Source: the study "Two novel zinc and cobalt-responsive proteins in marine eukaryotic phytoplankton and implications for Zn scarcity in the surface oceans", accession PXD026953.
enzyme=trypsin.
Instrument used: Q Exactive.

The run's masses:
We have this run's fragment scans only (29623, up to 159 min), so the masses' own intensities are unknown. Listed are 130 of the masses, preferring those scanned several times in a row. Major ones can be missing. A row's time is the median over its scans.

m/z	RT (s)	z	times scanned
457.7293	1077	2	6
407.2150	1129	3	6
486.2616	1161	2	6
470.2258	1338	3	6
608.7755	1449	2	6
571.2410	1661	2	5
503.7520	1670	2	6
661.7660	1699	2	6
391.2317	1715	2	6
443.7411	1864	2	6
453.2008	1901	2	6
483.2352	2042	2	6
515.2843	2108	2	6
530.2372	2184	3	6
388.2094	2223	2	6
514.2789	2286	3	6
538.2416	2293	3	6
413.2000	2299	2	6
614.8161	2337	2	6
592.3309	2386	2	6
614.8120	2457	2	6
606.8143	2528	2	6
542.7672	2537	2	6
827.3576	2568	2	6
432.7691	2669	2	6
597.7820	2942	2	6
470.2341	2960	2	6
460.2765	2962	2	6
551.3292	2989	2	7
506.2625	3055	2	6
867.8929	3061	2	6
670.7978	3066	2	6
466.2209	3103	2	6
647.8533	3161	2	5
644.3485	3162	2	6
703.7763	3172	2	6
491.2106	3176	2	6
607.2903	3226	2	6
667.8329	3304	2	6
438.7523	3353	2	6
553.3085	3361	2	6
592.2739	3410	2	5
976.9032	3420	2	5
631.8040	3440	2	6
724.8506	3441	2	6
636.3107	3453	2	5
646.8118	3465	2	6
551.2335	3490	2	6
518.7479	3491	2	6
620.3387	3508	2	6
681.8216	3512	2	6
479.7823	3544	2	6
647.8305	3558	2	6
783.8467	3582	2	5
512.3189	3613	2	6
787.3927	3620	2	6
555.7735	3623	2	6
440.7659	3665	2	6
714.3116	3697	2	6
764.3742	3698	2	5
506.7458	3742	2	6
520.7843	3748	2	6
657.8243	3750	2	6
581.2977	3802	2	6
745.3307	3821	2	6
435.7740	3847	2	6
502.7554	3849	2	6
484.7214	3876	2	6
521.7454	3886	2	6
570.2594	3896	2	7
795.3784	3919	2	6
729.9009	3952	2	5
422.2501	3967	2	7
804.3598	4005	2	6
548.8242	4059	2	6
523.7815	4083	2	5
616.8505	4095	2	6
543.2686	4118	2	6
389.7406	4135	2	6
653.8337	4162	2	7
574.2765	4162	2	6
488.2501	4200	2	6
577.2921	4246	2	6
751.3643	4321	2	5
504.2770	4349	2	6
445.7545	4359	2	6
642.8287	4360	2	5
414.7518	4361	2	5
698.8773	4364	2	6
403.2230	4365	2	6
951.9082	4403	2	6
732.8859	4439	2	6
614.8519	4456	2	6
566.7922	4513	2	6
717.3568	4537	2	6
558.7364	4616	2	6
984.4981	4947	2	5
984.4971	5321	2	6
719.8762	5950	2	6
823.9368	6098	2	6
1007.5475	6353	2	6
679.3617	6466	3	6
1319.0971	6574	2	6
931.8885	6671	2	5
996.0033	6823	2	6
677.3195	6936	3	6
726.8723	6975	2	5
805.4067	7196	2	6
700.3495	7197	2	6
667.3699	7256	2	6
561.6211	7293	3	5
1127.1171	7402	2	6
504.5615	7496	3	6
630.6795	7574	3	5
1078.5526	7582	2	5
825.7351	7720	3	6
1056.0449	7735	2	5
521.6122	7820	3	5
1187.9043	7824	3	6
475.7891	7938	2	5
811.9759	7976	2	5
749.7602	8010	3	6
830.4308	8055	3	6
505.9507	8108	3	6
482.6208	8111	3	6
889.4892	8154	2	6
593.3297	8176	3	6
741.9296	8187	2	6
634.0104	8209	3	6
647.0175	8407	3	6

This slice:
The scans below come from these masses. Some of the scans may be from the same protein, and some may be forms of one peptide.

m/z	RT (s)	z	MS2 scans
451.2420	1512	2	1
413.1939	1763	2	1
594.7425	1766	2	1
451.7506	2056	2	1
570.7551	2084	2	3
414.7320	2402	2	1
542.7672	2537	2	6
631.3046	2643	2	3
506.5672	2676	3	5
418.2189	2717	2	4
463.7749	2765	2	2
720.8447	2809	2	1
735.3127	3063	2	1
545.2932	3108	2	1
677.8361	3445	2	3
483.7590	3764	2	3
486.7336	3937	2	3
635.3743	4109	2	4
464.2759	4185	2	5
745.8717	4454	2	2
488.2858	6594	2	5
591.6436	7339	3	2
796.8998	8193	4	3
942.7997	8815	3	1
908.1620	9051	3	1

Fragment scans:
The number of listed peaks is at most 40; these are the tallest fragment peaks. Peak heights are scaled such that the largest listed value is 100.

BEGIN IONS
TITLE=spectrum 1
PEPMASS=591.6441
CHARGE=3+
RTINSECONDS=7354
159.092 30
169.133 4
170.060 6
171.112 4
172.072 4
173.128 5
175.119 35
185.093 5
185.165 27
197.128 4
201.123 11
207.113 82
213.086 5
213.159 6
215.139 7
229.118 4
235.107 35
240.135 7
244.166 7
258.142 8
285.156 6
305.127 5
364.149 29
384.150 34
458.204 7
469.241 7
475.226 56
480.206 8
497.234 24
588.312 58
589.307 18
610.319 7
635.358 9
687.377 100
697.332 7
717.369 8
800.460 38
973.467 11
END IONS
Sequence: SFELPDGNIIVIGNER [0.90]
From: Actin-like protein (ACT1, B8CFV4, Thalassiosira pseudonana)
Labelled peaks: y_1+ at 175.119; y_4+ at 475.226; y_5+ at 588.312; y_6+ at 687.377; y_7+ at 800.460; b_2+ at 235.107; b_3+ at 364.149; b_9+ at 973.467; y_4-NH3+ at 458.204; a_2+ at 207.113; IG internal at 171.112; GN internal at 172.072; PD-CO internal at 185.093; IV-CO internal at 185.165; PD internal at 213.086; IV internal at 213.159; GNI internal at 285.156; PDGN internal at 384.150; PDGNI internal at 497.234; PDGNII internal at 610.319

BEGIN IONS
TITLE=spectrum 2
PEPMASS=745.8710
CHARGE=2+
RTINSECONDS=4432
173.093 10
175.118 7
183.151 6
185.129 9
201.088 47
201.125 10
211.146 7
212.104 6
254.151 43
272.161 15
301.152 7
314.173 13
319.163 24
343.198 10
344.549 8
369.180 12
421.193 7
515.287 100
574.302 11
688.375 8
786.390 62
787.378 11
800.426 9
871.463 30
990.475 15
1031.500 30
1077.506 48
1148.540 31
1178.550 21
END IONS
Sequence: unassigned

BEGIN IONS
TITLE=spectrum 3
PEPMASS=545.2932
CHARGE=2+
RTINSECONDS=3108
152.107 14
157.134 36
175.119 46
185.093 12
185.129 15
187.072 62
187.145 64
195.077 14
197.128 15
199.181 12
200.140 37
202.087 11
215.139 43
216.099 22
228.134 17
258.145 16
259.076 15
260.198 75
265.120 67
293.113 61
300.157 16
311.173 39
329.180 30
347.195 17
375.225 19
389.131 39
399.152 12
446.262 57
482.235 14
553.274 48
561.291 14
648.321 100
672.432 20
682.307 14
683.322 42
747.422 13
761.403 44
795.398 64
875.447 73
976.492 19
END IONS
Sequence: LTNISDADLK [0.99]
From: SnoaL-like domain-containing protein (THAPSDRAFT_923, B8BSU3, Thalassiosira pseudonana)
Labelled peaks: y_2+ at 260.198; y_3+ at 375.225; y_4+ at 446.262; y_5+ at 561.291; y_6+ at 648.321; y_7+ at 761.403; y_8+ at 875.447; y_9+ at 976.492; b_2+ at 215.139; b_3+ at 329.180; b_2-H2O+ at 197.128; b_3-H2O+ at 311.173; a_2+ at 187.145; DA internal at 187.072; NI-CO internal at 200.140; TN internal at 216.099; NI internal at 228.134; ADL internal at 300.157; SDAD internal at 389.131

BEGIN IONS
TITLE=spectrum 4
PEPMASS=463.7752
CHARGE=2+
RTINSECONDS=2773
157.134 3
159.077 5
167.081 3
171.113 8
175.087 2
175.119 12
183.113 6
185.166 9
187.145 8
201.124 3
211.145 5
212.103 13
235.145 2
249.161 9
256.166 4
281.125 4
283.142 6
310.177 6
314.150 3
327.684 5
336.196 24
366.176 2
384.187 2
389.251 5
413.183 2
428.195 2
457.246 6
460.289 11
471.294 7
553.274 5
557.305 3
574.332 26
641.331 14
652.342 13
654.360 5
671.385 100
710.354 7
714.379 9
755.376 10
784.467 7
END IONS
Sequence: AALPNATIR [0.99]
From: ATP-dependent Clp protease proteolytic subunit (CLPP6, B8CCD4, Thalassiosira pseudonana)
Labelled peaks: y_1+ at 175.119; y_3+ at 389.251; y_4+ at 460.289; y_5+ at 574.332; y_6+ at 671.385; y_6++ at 336.196; y_7+ at 784.467; b_3+ at 256.166; y_5-NH3+ at 557.305; y_6-NH3+ at 654.360; y_6-NH3++ at 327.684; LP internal at 211.145; PN internal at 212.103; PNA internal at 283.142; PNAT internal at 384.187

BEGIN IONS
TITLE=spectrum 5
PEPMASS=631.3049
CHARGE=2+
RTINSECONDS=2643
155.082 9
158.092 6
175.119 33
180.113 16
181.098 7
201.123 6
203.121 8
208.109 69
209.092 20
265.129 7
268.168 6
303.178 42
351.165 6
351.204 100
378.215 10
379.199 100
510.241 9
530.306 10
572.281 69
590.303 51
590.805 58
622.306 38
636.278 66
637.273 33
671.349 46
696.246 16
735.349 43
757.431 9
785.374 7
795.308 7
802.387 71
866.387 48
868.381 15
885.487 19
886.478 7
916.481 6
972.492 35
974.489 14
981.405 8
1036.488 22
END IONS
Sequence: QPGIMVGM[+15.9949]EQR [0.99]
From: Actin-like protein (ACT1, B8CFV4, Thalassiosira pseudonana)
Labelled peaks: y_1+ at 175.119; y_2+ at 303.178; y_5+ at 636.278; y_6+ at 735.349; y_7+ at 866.387; y_9+ at 1036.488; y_1-NH3+ at 158.092; y_5-CH4SO+ at 572.281; y_6-CH4SO+ at 671.349; y_7-CH4SO+ at 802.387; y_9-CH4SO+ at 972.492; b_2-H2O+ at 208.109; b_2-NH3+ at 209.092; b_3-H2O+ at 265.129; b_4-H2O+ at 378.215; b_4-NH3+ at 379.199; b_5-NH3+ at 510.241; precursor-H2O++ at 622.306; PG internal at 155.082; PGI internal at 268.168

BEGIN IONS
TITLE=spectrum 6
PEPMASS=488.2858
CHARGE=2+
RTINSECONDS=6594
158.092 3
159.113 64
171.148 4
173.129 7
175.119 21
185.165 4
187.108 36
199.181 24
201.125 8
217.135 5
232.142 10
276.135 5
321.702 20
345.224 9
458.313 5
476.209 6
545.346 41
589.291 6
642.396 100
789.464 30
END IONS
Sequence: SVFPSLIGR [0.99]
From: Actin-like protein (ACT1, B8CFV4, Thalassiosira pseudonana)
Labelled peaks: y_1+ at 175.119; y_2+ at 232.142; y_3+ at 345.224; y_4+ at 458.313; y_5+ at 545.346; y_6+ at 642.396; y_6++ at 321.702; y_7+ at 789.464; b_2+ at 187.108; y_1-NH3+ at 158.092; a_2+ at 159.113; SL-CO internal at 173.129; SL internal at 201.125

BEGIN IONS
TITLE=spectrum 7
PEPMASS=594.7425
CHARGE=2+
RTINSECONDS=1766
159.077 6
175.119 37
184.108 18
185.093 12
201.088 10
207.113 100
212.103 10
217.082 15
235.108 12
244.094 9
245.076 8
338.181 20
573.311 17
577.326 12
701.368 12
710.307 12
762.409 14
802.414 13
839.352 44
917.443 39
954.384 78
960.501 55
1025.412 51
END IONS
Sequence: YADEENEYR [0.99]
From: Cyclin-dependent kinases regulatory subunit (cdk1, B8CCG9, Thalassiosira pseudonana)
Labelled peaks: y_1+ at 175.119; y_2+ at 338.181; y_5+ at 710.307; y_6+ at 839.352; y_7+ at 954.384; y_8+ at 1025.412; b_2+ at 235.108; a_2+ at 207.113; DE-CO internal at 217.082; EN internal at 244.094; DE internal at 245.076

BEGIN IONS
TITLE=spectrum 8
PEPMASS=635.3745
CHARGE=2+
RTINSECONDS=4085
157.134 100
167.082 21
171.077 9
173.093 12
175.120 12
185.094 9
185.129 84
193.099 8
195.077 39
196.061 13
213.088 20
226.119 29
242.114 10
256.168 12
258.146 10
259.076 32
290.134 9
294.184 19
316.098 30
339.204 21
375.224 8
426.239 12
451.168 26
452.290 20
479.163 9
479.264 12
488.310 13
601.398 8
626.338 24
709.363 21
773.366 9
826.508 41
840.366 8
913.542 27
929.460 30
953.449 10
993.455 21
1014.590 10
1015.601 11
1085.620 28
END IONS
Sequence: ALATSPQILVEK [0.99]
From: Carbamoyl phosphate synthase arginine-specific large chain (THAPSDRAFT_40323, B8BZG0, Thalassiosira pseudonana)
Labelled peaks: y_3+ at 375.224; y_4+ at 488.310; y_5+ at 601.398; y_7+ at 826.508; y_8+ at 913.542; y_9+ at 1014.590; y_10+ at 1085.620; b_2+ at 185.129; b_3+ at 256.168; y_2-H2O+ at 258.146; b_4-H2O+ at 339.204; b_5-H2O+ at 426.239; a_2+ at 157.134; SP-H2O internal at 167.082; AT internal at 173.093; SP internal at 185.094; PQ internal at 226.119; PQIL internal at 452.290; y_9+ 13C at 1015.601

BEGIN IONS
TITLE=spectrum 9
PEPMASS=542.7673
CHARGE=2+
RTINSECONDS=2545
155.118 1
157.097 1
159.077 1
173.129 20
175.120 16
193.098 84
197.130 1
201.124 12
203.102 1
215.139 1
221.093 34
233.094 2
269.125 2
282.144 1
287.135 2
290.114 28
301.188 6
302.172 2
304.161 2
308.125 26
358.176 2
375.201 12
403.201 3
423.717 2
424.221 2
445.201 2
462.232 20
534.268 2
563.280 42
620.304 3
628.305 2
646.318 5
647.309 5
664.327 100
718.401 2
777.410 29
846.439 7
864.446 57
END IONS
Sequence: GYSLTTSAER [0.99]
From: Actin-like protein (ACT1, B8CFV4, Thalassiosira pseudonana)
Labelled peaks: y_1+ at 175.120; y_2+ at 304.161; y_3+ at 375.201; y_4+ at 462.232; y_5+ at 563.280; y_5++ at 282.144; y_6+ at 664.327; y_7+ at 777.410; y_8+ at 864.446; b_2+ at 221.093; b_3+ at 308.125; y_2-NH3+ at 287.135; y_3-NH3+ at 358.176; y_4-NH3+ at 445.201; y_6-H2O+ at 646.318; y_8-H2O+ at 846.439; y_8-H2O++ at 423.717; b_3-H2O+ at 290.114; b_4-H2O+ at 403.201; a_2+ at 193.098; SA internal at 159.077; SL-CO internal at 173.129; LT-H2O internal at 197.130; SL internal at 201.124; TT internal at 203.102; LT internal at 215.139; SLT internal at 302.172; y_8-H2O++ 13C at 424.221

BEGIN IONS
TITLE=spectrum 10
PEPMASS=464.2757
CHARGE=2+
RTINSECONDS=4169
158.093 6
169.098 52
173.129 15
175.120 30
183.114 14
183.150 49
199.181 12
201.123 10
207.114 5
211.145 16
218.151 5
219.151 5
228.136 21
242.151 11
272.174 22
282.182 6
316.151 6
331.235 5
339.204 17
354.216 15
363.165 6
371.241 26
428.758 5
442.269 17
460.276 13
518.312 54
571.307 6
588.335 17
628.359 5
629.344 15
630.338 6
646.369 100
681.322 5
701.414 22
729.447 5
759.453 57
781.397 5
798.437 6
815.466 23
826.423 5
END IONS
Sequence: APIQFPVR [0.99]
From: Carbamoyl phosphate synthase arginine-specific large chain (THAPSDRAFT_40323, B8BZG0, Thalassiosira pseudonana)
Labelled peaks: y_1+ at 175.120; y_3+ at 371.241; y_4+ at 518.312; y_5+ at 646.369; y_6+ at 759.453; y_7++ at 428.758; b_2+ at 169.098; b_3+ at 282.182; y_1-NH3+ at 158.093; y_3-NH3+ at 354.216; y_5-NH3+ at 629.344; PI-CO internal at 183.150; PI internal at 211.145; IQ internal at 242.151; PIQ internal at 339.204

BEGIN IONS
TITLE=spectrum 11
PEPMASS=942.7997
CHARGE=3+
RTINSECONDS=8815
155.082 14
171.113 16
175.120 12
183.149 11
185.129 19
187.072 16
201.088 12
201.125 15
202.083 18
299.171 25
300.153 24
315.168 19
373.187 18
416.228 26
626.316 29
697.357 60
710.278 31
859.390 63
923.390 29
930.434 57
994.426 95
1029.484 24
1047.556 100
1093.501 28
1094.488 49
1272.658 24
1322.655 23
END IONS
Sequence: LANPETAPDIVAELGELVANVDDTM[+15.9949]GR [0.90]
From: Beta subunit of clathrin adaptor complex AP2 (APB2, B8C1G4, Thalassiosira pseudonana)
Labelled peaks: y_1+ at 175.120; y_6+ at 710.278; y_8+ at 923.390; y_9+ at 994.426; y_10+ at 1093.501; b_2+ at 185.129; b_3+ at 299.171; b_6+ at 626.316; b_7+ at 697.357; y_4-CH4SO+ at 416.228; y_8-CH4SO+ at 859.390; y_9-CH4SO+ at 930.434

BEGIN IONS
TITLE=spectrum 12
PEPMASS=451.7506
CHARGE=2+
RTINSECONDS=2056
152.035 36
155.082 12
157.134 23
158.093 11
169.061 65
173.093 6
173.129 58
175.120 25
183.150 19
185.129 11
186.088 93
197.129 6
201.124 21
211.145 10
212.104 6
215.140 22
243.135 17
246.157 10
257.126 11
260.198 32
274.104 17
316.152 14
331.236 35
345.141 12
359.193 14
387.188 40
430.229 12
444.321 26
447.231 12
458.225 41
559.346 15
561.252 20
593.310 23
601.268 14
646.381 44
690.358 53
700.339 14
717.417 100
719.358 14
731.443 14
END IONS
Sequence: GQASDIAIK [0.99]
From: ATP-dependent Clp protease proteolytic subunit (CLPP6, B8CCD4, Thalassiosira pseudonana)
Labelled peaks: y_2+ at 260.198; y_3+ at 331.236; y_4+ at 444.321; y_5+ at 559.346; y_6+ at 646.381; y_7+ at 717.417; b_2+ at 186.088; b_3+ at 257.126; b_2-NH3+ at 169.061; a_2+ at 158.093; IA-CO internal at 157.134; IA internal at 185.129; ASD internal at 274.104; SDI internal at 316.152; ASDI internal at 387.188

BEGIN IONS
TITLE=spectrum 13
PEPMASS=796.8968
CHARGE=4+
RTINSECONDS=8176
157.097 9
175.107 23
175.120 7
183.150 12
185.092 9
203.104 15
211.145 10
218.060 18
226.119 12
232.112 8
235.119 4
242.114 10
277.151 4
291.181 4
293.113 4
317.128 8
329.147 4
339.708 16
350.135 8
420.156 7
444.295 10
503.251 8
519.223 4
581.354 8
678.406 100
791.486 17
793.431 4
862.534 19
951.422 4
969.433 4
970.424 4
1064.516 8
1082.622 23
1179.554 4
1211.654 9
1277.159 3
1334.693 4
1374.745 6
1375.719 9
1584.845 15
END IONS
Sequence: TTGC[+57.0215]VLDSGDGVTHTVPIYEGYALPHAVVR [0.90]
From: Actin-like protein (ACT1, B8CFV4, Thalassiosira pseudonana)
Labelled peaks: y_1+ at 175.120; y_4+ at 444.295; y_5+ at 581.354; y_5++ at 291.181; y_6+ at 678.406; y_6++ at 339.708; y_7+ at 791.486; y_8+ at 862.534; y_10+ at 1082.622; y_11+ at 1211.654; y_14+ at 1584.845; y_24++ at 1277.159; b_2+ at 203.104; b_4+ at 420.156; b_5+ at 519.223; b_2-H2O+ at 185.092; b_3-H2O+ at 242.114; a_2+ at 175.107; GV internal at 157.097; PI-CO internal at 183.150; PI internal at 211.145; GC[+57.0215] internal at 218.060; PH internal at 235.119; YE internal at 293.113; GC[+57.0215]V internal at 317.128; GDGV internal at 329.147; YEG internal at 350.135; PIYE internal at 503.251

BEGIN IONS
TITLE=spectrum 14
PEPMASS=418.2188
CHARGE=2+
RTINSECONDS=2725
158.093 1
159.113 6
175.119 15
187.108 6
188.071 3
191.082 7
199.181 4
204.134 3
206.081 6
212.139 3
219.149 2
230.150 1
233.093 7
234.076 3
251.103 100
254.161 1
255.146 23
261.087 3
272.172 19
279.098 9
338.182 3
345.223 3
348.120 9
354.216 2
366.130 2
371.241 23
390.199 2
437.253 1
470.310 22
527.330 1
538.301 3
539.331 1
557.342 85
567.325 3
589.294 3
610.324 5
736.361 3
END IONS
Sequence: DYSVVPR [0.99]
From: Vacuolar proton pump subunit B (VAT1, B8C0L1, Thalassiosira pseudonana)
Labelled peaks: y_1+ at 175.119; y_2+ at 272.172; y_3+ at 371.241; y_4+ at 470.310; y_5+ at 557.342; b_2+ at 279.098; b_3+ at 366.130; y_1-NH3+ at 158.093; y_2-H2O+ at 254.161; y_2-NH3+ at 255.146; y_3-NH3+ at 354.216; y_5-H2O+ at 539.331; b_2-H2O+ at 261.087; b_3-H2O+ at 348.120; a_2+ at 251.103; SV-CO internal at 159.113; SV internal at 187.108

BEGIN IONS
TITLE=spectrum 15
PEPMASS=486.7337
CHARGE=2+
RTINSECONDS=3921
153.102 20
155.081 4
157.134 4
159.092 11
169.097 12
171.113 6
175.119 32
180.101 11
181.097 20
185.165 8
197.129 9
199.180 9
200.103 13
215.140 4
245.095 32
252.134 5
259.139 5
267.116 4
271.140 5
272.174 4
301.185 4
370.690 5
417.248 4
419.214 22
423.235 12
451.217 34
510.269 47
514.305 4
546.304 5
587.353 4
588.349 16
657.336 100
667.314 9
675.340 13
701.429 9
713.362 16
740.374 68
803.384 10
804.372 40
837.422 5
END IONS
Sequence: APM[+15.9949]FSFTR [0.99]
From: Carbamoyl phosphate synthase arginine-specific large chain (THAPSDRAFT_40323, B8BZG0, Thalassiosira pseudonana)
Labelled peaks: y_1+ at 175.119; y_3+ at 423.235; y_4+ at 510.269; y_5+ at 657.336; y_6+ at 804.372; y_7++ at 451.217; b_2+ at 169.097; y_2-NH3+ at 259.139; y_6-CH4SO+ at 740.374; y_7-CH4SO+ at 837.422; y_7-CH4SO++ at 419.214; b_3-CH4SO+ at 252.134; PM[+15.9949] internal at 245.095

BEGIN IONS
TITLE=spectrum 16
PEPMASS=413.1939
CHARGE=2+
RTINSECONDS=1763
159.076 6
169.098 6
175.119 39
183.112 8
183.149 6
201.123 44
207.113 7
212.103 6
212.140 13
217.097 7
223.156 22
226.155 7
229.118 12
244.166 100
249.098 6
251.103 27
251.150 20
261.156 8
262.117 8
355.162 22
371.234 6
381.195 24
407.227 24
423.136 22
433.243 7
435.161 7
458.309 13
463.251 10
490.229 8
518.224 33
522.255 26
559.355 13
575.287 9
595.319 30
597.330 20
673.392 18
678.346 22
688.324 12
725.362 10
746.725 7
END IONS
Sequence: M[+15.9949]GVDYPK [0.98]
From: V-type proton ATPase proteolipid subunit (atpC_2, B8BVC3, Thalassiosira pseudonana)
Labelled peaks: y_2+ at 244.166; y_3+ at 407.227; y_4+ at 522.255; y_6+ at 678.346; y_2-H2O+ at 226.155; b_4-CH4SO+ at 355.162; b_5-CH4SO+ at 518.224; precursor-CH4SO++ at 381.195

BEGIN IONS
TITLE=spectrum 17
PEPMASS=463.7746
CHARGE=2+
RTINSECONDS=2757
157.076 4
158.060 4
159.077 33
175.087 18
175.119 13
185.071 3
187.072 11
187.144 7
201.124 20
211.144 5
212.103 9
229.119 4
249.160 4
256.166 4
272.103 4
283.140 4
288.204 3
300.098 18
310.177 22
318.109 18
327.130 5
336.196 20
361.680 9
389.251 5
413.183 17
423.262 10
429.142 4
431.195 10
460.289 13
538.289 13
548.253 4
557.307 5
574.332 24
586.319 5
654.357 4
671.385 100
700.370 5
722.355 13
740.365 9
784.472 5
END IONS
Same precursor as scan 4 and at about the same time. Recurring here: scan 4's b_3+, y_1+, y_3+, y_4+, y_5+, y_6+, y_6++ and y_7+.
Sequence: AALPNATIR [0.99]
From: ATP-dependent Clp protease proteolytic subunit (CLPP6, B8CCD4, Thalassiosira pseudonana)
Labelled peaks: y_1+ at 175.119; y_2+ at 288.204; y_3+ at 389.251; y_4+ at 460.289; y_5+ at 574.332; y_6+ at 671.385; y_6++ at 336.196; y_7+ at 784.472; b_3+ at 256.166; y_5-NH3+ at 557.307; y_6-NH3+ at 654.357; LP internal at 211.144; PN internal at 212.103; PNA internal at 283.140

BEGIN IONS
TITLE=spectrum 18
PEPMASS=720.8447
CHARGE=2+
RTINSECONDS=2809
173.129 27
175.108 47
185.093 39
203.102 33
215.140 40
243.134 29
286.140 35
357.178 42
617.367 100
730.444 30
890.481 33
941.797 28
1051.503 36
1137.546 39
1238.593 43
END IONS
Sequence: TTTSC[+57.0215]C[+57.0215]LGTQLAK [0.90]
From: ATPase ASNA1 homolog (THAPSDRAFT_39841, B8BXF4, Thalassiosira pseudonana)
Labelled peaks: y_6+ at 617.367; y_7+ at 730.444; y_8+ at 890.481; y_10+ at 1137.546; y_11+ at 1238.593; b_2+ at 203.102; b_2-H2O+ at 185.093; b_3-H2O+ at 286.140; a_2+ at 175.108

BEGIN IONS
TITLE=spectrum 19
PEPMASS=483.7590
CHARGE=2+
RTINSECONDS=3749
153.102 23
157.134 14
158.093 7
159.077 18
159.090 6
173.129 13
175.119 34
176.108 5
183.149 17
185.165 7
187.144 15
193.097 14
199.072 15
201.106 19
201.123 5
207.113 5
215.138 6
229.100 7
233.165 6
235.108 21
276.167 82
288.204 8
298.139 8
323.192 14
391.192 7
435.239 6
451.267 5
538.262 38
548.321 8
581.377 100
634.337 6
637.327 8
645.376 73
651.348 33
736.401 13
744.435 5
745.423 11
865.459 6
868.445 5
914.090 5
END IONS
Sequence: TGYPLM[+15.9949]IR [0.99]
From: Carbamoyl phosphate synthase arginine-specific large chain (THAPSDRAFT_40323, B8BZG0, Thalassiosira pseudonana)
Labelled peaks: y_1+ at 175.119; y_2+ at 288.204; y_3+ at 435.239; y_4+ at 548.321; y_5+ at 645.376; y_5++ at 323.192; y_7+ at 865.459; b_2+ at 159.077; y_1-NH3+ at 158.093; y_5-CH4SO+ at 581.377

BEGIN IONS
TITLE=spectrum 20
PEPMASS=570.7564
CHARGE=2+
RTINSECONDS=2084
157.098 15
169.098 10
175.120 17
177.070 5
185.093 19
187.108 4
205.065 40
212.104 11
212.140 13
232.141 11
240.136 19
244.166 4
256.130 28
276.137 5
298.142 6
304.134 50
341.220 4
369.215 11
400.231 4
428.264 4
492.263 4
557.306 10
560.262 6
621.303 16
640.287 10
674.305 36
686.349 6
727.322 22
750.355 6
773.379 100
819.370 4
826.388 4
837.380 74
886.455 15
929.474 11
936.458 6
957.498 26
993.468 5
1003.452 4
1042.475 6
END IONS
Sequence: M[+15.9949]GVSEEM[+15.9949]LGR [0.99]
From: Vacuolar proton pump subunit B (VAT1, B8C0L1, Thalassiosira pseudonana)
Labelled peaks: y_1+ at 175.120; y_2+ at 232.141; y_4+ at 492.263; y_5+ at 621.303; y_6+ at 750.355; y_7+ at 837.380; y_8+ at 936.458; y_9+ at 993.468; b_2+ at 205.065; b_3+ at 304.134; y_4-CH4SO+ at 428.264; y_5-CH4SO+ at 557.306; y_6-CH4SO+ at 686.349; y_7-CH4SO+ at 773.379; y_7-H2O+ at 819.370; y_9-CH4SO+ at 929.474; b_3-CH4SO+ at 240.136; a_2+ at 177.070; a_3+ at 276.137

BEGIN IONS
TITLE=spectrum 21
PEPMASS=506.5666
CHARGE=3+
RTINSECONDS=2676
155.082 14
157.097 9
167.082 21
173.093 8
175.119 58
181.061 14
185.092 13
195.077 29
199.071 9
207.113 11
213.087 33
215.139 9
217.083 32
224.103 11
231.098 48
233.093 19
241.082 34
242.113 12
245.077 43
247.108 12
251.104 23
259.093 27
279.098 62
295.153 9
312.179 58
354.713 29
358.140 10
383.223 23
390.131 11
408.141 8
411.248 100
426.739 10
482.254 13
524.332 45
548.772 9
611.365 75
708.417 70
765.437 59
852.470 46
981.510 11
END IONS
Sequence: EEYDESGPSIVHR [0.99]
From: Actin-like protein (ACT1, B8CFV4, Thalassiosira pseudonana)
Labelled peaks: y_1+ at 175.119; y_2+ at 312.179; y_3+ at 411.248; y_4+ at 524.332; y_5+ at 611.365; y_6+ at 708.417; y_6++ at 354.713; y_7+ at 765.437; y_7++ at 383.223; y_8+ at 852.470; y_8++ at 426.739; y_9+ at 981.510; y_10++ at 548.772; b_2+ at 259.093; y_2-NH3+ at 295.153; y_9-H2O++ at 482.254; b_2-H2O+ at 241.082; a_2+ at 231.098; GP internal at 155.082; PS-CO internal at 157.097; PS-H2O internal at 167.082; PS internal at 185.092; ES-H2O internal at 199.071; ES internal at 217.083; SGP-H2O internal at 224.103; SGP internal at 242.113; DE internal at 245.077; YD-CO internal at 251.104; YD internal at 279.098; EYD-H2O internal at 390.131; EYD internal at 408.141

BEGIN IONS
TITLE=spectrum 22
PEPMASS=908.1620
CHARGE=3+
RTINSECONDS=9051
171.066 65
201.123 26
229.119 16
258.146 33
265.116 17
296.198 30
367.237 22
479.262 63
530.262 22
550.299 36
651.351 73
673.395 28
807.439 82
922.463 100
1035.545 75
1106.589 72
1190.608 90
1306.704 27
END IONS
Sequence: GGGPSSTLGVTYILLSLALDGVTAGFQK [0.90]
From: Uncharacterized protein (THAPSDRAFT_40489, B8C0F1, Thalassiosira pseudonana)
Labelled peaks: y_4+ at 479.262; y_5+ at 550.299; y_6+ at 651.351; y_8+ at 807.439; y_9+ at 922.463; y_10+ at 1035.545; y_11+ at 1106.589; y_13+ at 1306.704; b_13+ at 1190.608; y_2-NH3+ at 258.146; VT internal at 201.123; LD internal at 229.119; TY internal at 265.116

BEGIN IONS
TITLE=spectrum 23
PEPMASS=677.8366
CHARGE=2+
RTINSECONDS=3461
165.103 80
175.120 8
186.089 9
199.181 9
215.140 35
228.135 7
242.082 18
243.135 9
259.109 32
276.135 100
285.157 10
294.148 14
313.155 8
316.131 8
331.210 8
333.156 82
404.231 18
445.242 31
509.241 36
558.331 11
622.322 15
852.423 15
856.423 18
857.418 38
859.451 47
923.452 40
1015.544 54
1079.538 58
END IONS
Sequence: FQGVATEIGSAM[+15.9949]K [0.99]
From: Carbamoyl phosphate synthase arginine-specific large chain (THAPSDRAFT_40323, B8BZG0, Thalassiosira pseudonana)
Labelled peaks: y_2+ at 294.148; y_5+ at 509.241; y_6+ at 622.322; y_8+ at 852.423; y_9+ at 923.452; y_11+ at 1079.538; b_2+ at 276.135; b_3+ at 333.156; y_5-CH4SO+ at 445.242; y_9-CH4SO+ at 859.451; y_11-CH4SO+ at 1015.544; b_2-NH3+ at 259.109; b_3-NH3+ at 316.131; QG internal at 186.089; EI-CO internal at 215.140; GVA internal at 228.135; EI internal at 243.135; QGV internal at 285.157

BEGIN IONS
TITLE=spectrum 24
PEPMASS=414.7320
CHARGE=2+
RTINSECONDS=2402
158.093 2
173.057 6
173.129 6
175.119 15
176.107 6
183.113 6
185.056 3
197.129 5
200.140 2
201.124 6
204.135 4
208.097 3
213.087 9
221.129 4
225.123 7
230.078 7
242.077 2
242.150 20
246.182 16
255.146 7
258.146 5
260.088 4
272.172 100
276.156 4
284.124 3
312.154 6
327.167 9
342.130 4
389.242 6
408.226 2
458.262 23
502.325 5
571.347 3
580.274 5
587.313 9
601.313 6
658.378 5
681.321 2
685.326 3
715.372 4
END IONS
Sequence: LQISDPR [0.95]
From: FAS1 domain-containing protein (THAPSDRAFT_260762, B8BSW9, Thalassiosira pseudonana)
Labelled peaks: y_1+ at 175.119; y_2+ at 272.172; y_5+ at 587.313; y_6+ at 715.372; b_2+ at 242.150; y_1-NH3+ at 158.093; y_2-NH3+ at 255.146; b_2-NH3+ at 225.123; IS-CO internal at 173.129; IS-H2O internal at 183.113; IS internal at 201.124; DP internal at 213.087

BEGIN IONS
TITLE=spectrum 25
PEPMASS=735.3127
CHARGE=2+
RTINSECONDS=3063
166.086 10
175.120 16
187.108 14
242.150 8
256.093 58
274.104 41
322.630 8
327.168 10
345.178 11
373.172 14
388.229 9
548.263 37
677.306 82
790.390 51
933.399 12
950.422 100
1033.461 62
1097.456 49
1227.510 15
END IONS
Sequence: GTDVM[+15.9949]C[+57.0215]IEC[+57.0215]NVR [0.99]
From: Carbamoyl phosphate synthase arginine-specific large chain (THAPSDRAFT_40323, B8BZG0, Thalassiosira pseudonana)
Labelled peaks: y_1+ at 175.120; y_3+ at 388.229; y_4+ at 548.263; y_5+ at 677.306; y_6+ at 790.390; y_7+ at 950.422; y_8+ at 1097.456; b_3+ at 274.104; b_4+ at 373.172; y_7-NH3+ at 933.399; y_8-CH4SO+ at 1033.461; b_3-H2O+ at 256.093; a_4+ at 345.178

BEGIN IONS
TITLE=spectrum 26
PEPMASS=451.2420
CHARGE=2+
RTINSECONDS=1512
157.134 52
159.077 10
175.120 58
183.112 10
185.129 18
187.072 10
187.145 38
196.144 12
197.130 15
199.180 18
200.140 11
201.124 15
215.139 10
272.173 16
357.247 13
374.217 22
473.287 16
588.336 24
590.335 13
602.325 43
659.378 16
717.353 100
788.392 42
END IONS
Sequence: LADEVAQR [0.99]
From: Uncharacterized protein (THAPSDRAFT_22940, B8C406, Thalassiosira pseudonana)
Labelled peaks: y_1+ at 175.120; y_3+ at 374.217; y_4+ at 473.287; y_5+ at 602.325; y_6+ at 717.353; y_7+ at 788.392; b_2+ at 185.129; a_2+ at 157.134; AD-CO internal at 159.077; AD internal at 187.072

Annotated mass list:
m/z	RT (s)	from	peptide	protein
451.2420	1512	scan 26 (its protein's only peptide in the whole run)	LADEVAQR	Uncharacterized protein (B8C406) (rests on one peptide)
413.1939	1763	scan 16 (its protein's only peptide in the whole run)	M[+15.9949]GVDYPK	V-type proton ATPase proteolipid subunit (B8BVC3) (rests on one peptide)
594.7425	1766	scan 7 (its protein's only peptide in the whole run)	YADEENEYR	cdk1 (rests on one peptide)
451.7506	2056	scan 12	GQASDIAIK	CLPP6
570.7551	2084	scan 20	M[+15.9949]GVSEEM[+15.9949]LGR	VAT1
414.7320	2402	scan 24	LQISDPR	FAS1 domain-containing protein (B8BSW9)
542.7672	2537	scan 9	GYSLTTSAER	ACT1
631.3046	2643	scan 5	QPGIMVGM[+15.9949]EQR	ACT1
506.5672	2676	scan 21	EEYDESGPSIVHR	ACT1
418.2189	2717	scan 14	DYSVVPR	VAT1
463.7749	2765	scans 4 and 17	AALPNATIR	CLPP6
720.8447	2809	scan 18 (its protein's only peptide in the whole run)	TTTSC[+57.0215]C[+57.0215]LGTQLAK	ATPase ASNA1 homolog (B8BXF4) (rests on one peptide)
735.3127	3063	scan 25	GTDVM[+15.9949]C[+57.0215]IEC[+57.0215]NVR	Carbamoyl phosphate synthase arginine-specific large chain (B8BZG0)
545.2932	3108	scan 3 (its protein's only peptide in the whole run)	LTNISDADLK	SnoaL-like domain-containing protein (B8BSU3) (rests on one peptide)
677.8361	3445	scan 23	FQGVATEIGSAM[+15.9949]K	Carbamoyl phosphate synthase arginine-specific large chain (B8BZG0)
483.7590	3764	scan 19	TGYPLM[+15.9949]IR	Carbamoyl phosphate synthase arginine-specific large chain (B8BZG0)
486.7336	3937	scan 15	APM[+15.9949]FSFTR	Carbamoyl phosphate synthase arginine-specific large chain (B8BZG0)
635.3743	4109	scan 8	ALATSPQILVEK	Carbamoyl phosphate synthase arginine-specific large chain (B8BZG0)
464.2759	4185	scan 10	APIQFPVR	Carbamoyl phosphate synthase arginine-specific large chain (B8BZG0)
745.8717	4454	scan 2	unassigned	-
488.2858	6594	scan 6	SVFPSLIGR	ACT1
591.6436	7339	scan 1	SFELPDGNIIVIGNER	ACT1
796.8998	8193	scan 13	TTGC[+57.0215]VLDSGDGVTHTVPIYEGYALPHAVVR	ACT1
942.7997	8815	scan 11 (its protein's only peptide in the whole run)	LANPETAPDIVAELGELVANVDDTM[+15.9949]GR	APB2 (rests on one peptide)
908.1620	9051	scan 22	GGGPSSTLGVTYILLSLALDGVTAGFQK	Uncharacterized protein (B8C0F1)

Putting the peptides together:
- Scans 1, 5, 6, 9, 13 and 21: 6 peptides of Actin-like protein (ACT1, B8CFV4, Thalassiosira pseudonana). These scans cover residues 31-39, 42-52, 150-179, 199-208, 241-256 and 362-374 of its 377 residues.
- Scans 4, 12 and 17: 2 peptides of ATP-dependent Clp protease proteolytic subunit (CLPP6, B8CCD4, Thalassiosira pseudonana). These scans cover residues 131-139 and 149-157 of its 225 residues.
- Scans 8, 10, 15, 19, 23 and 25: 6 peptides of Carbamoyl phosphate synthase arginine-specific large chain (THAPSDRAFT_40323, B8BZG0, Thalassiosira pseudonana). These scans cover residues 381-388, 558-565, 591-602, 759-771, 1222-1233 and 1284-1291 of its 1485 residues.
- Scans 14 and 20: 2 peptides of Vacuolar proton pump subunit B (VAT1, B8C0L1, Thalassiosira pseudonana). These scans cover residues 24-30 and 107-116 of its 506 residues.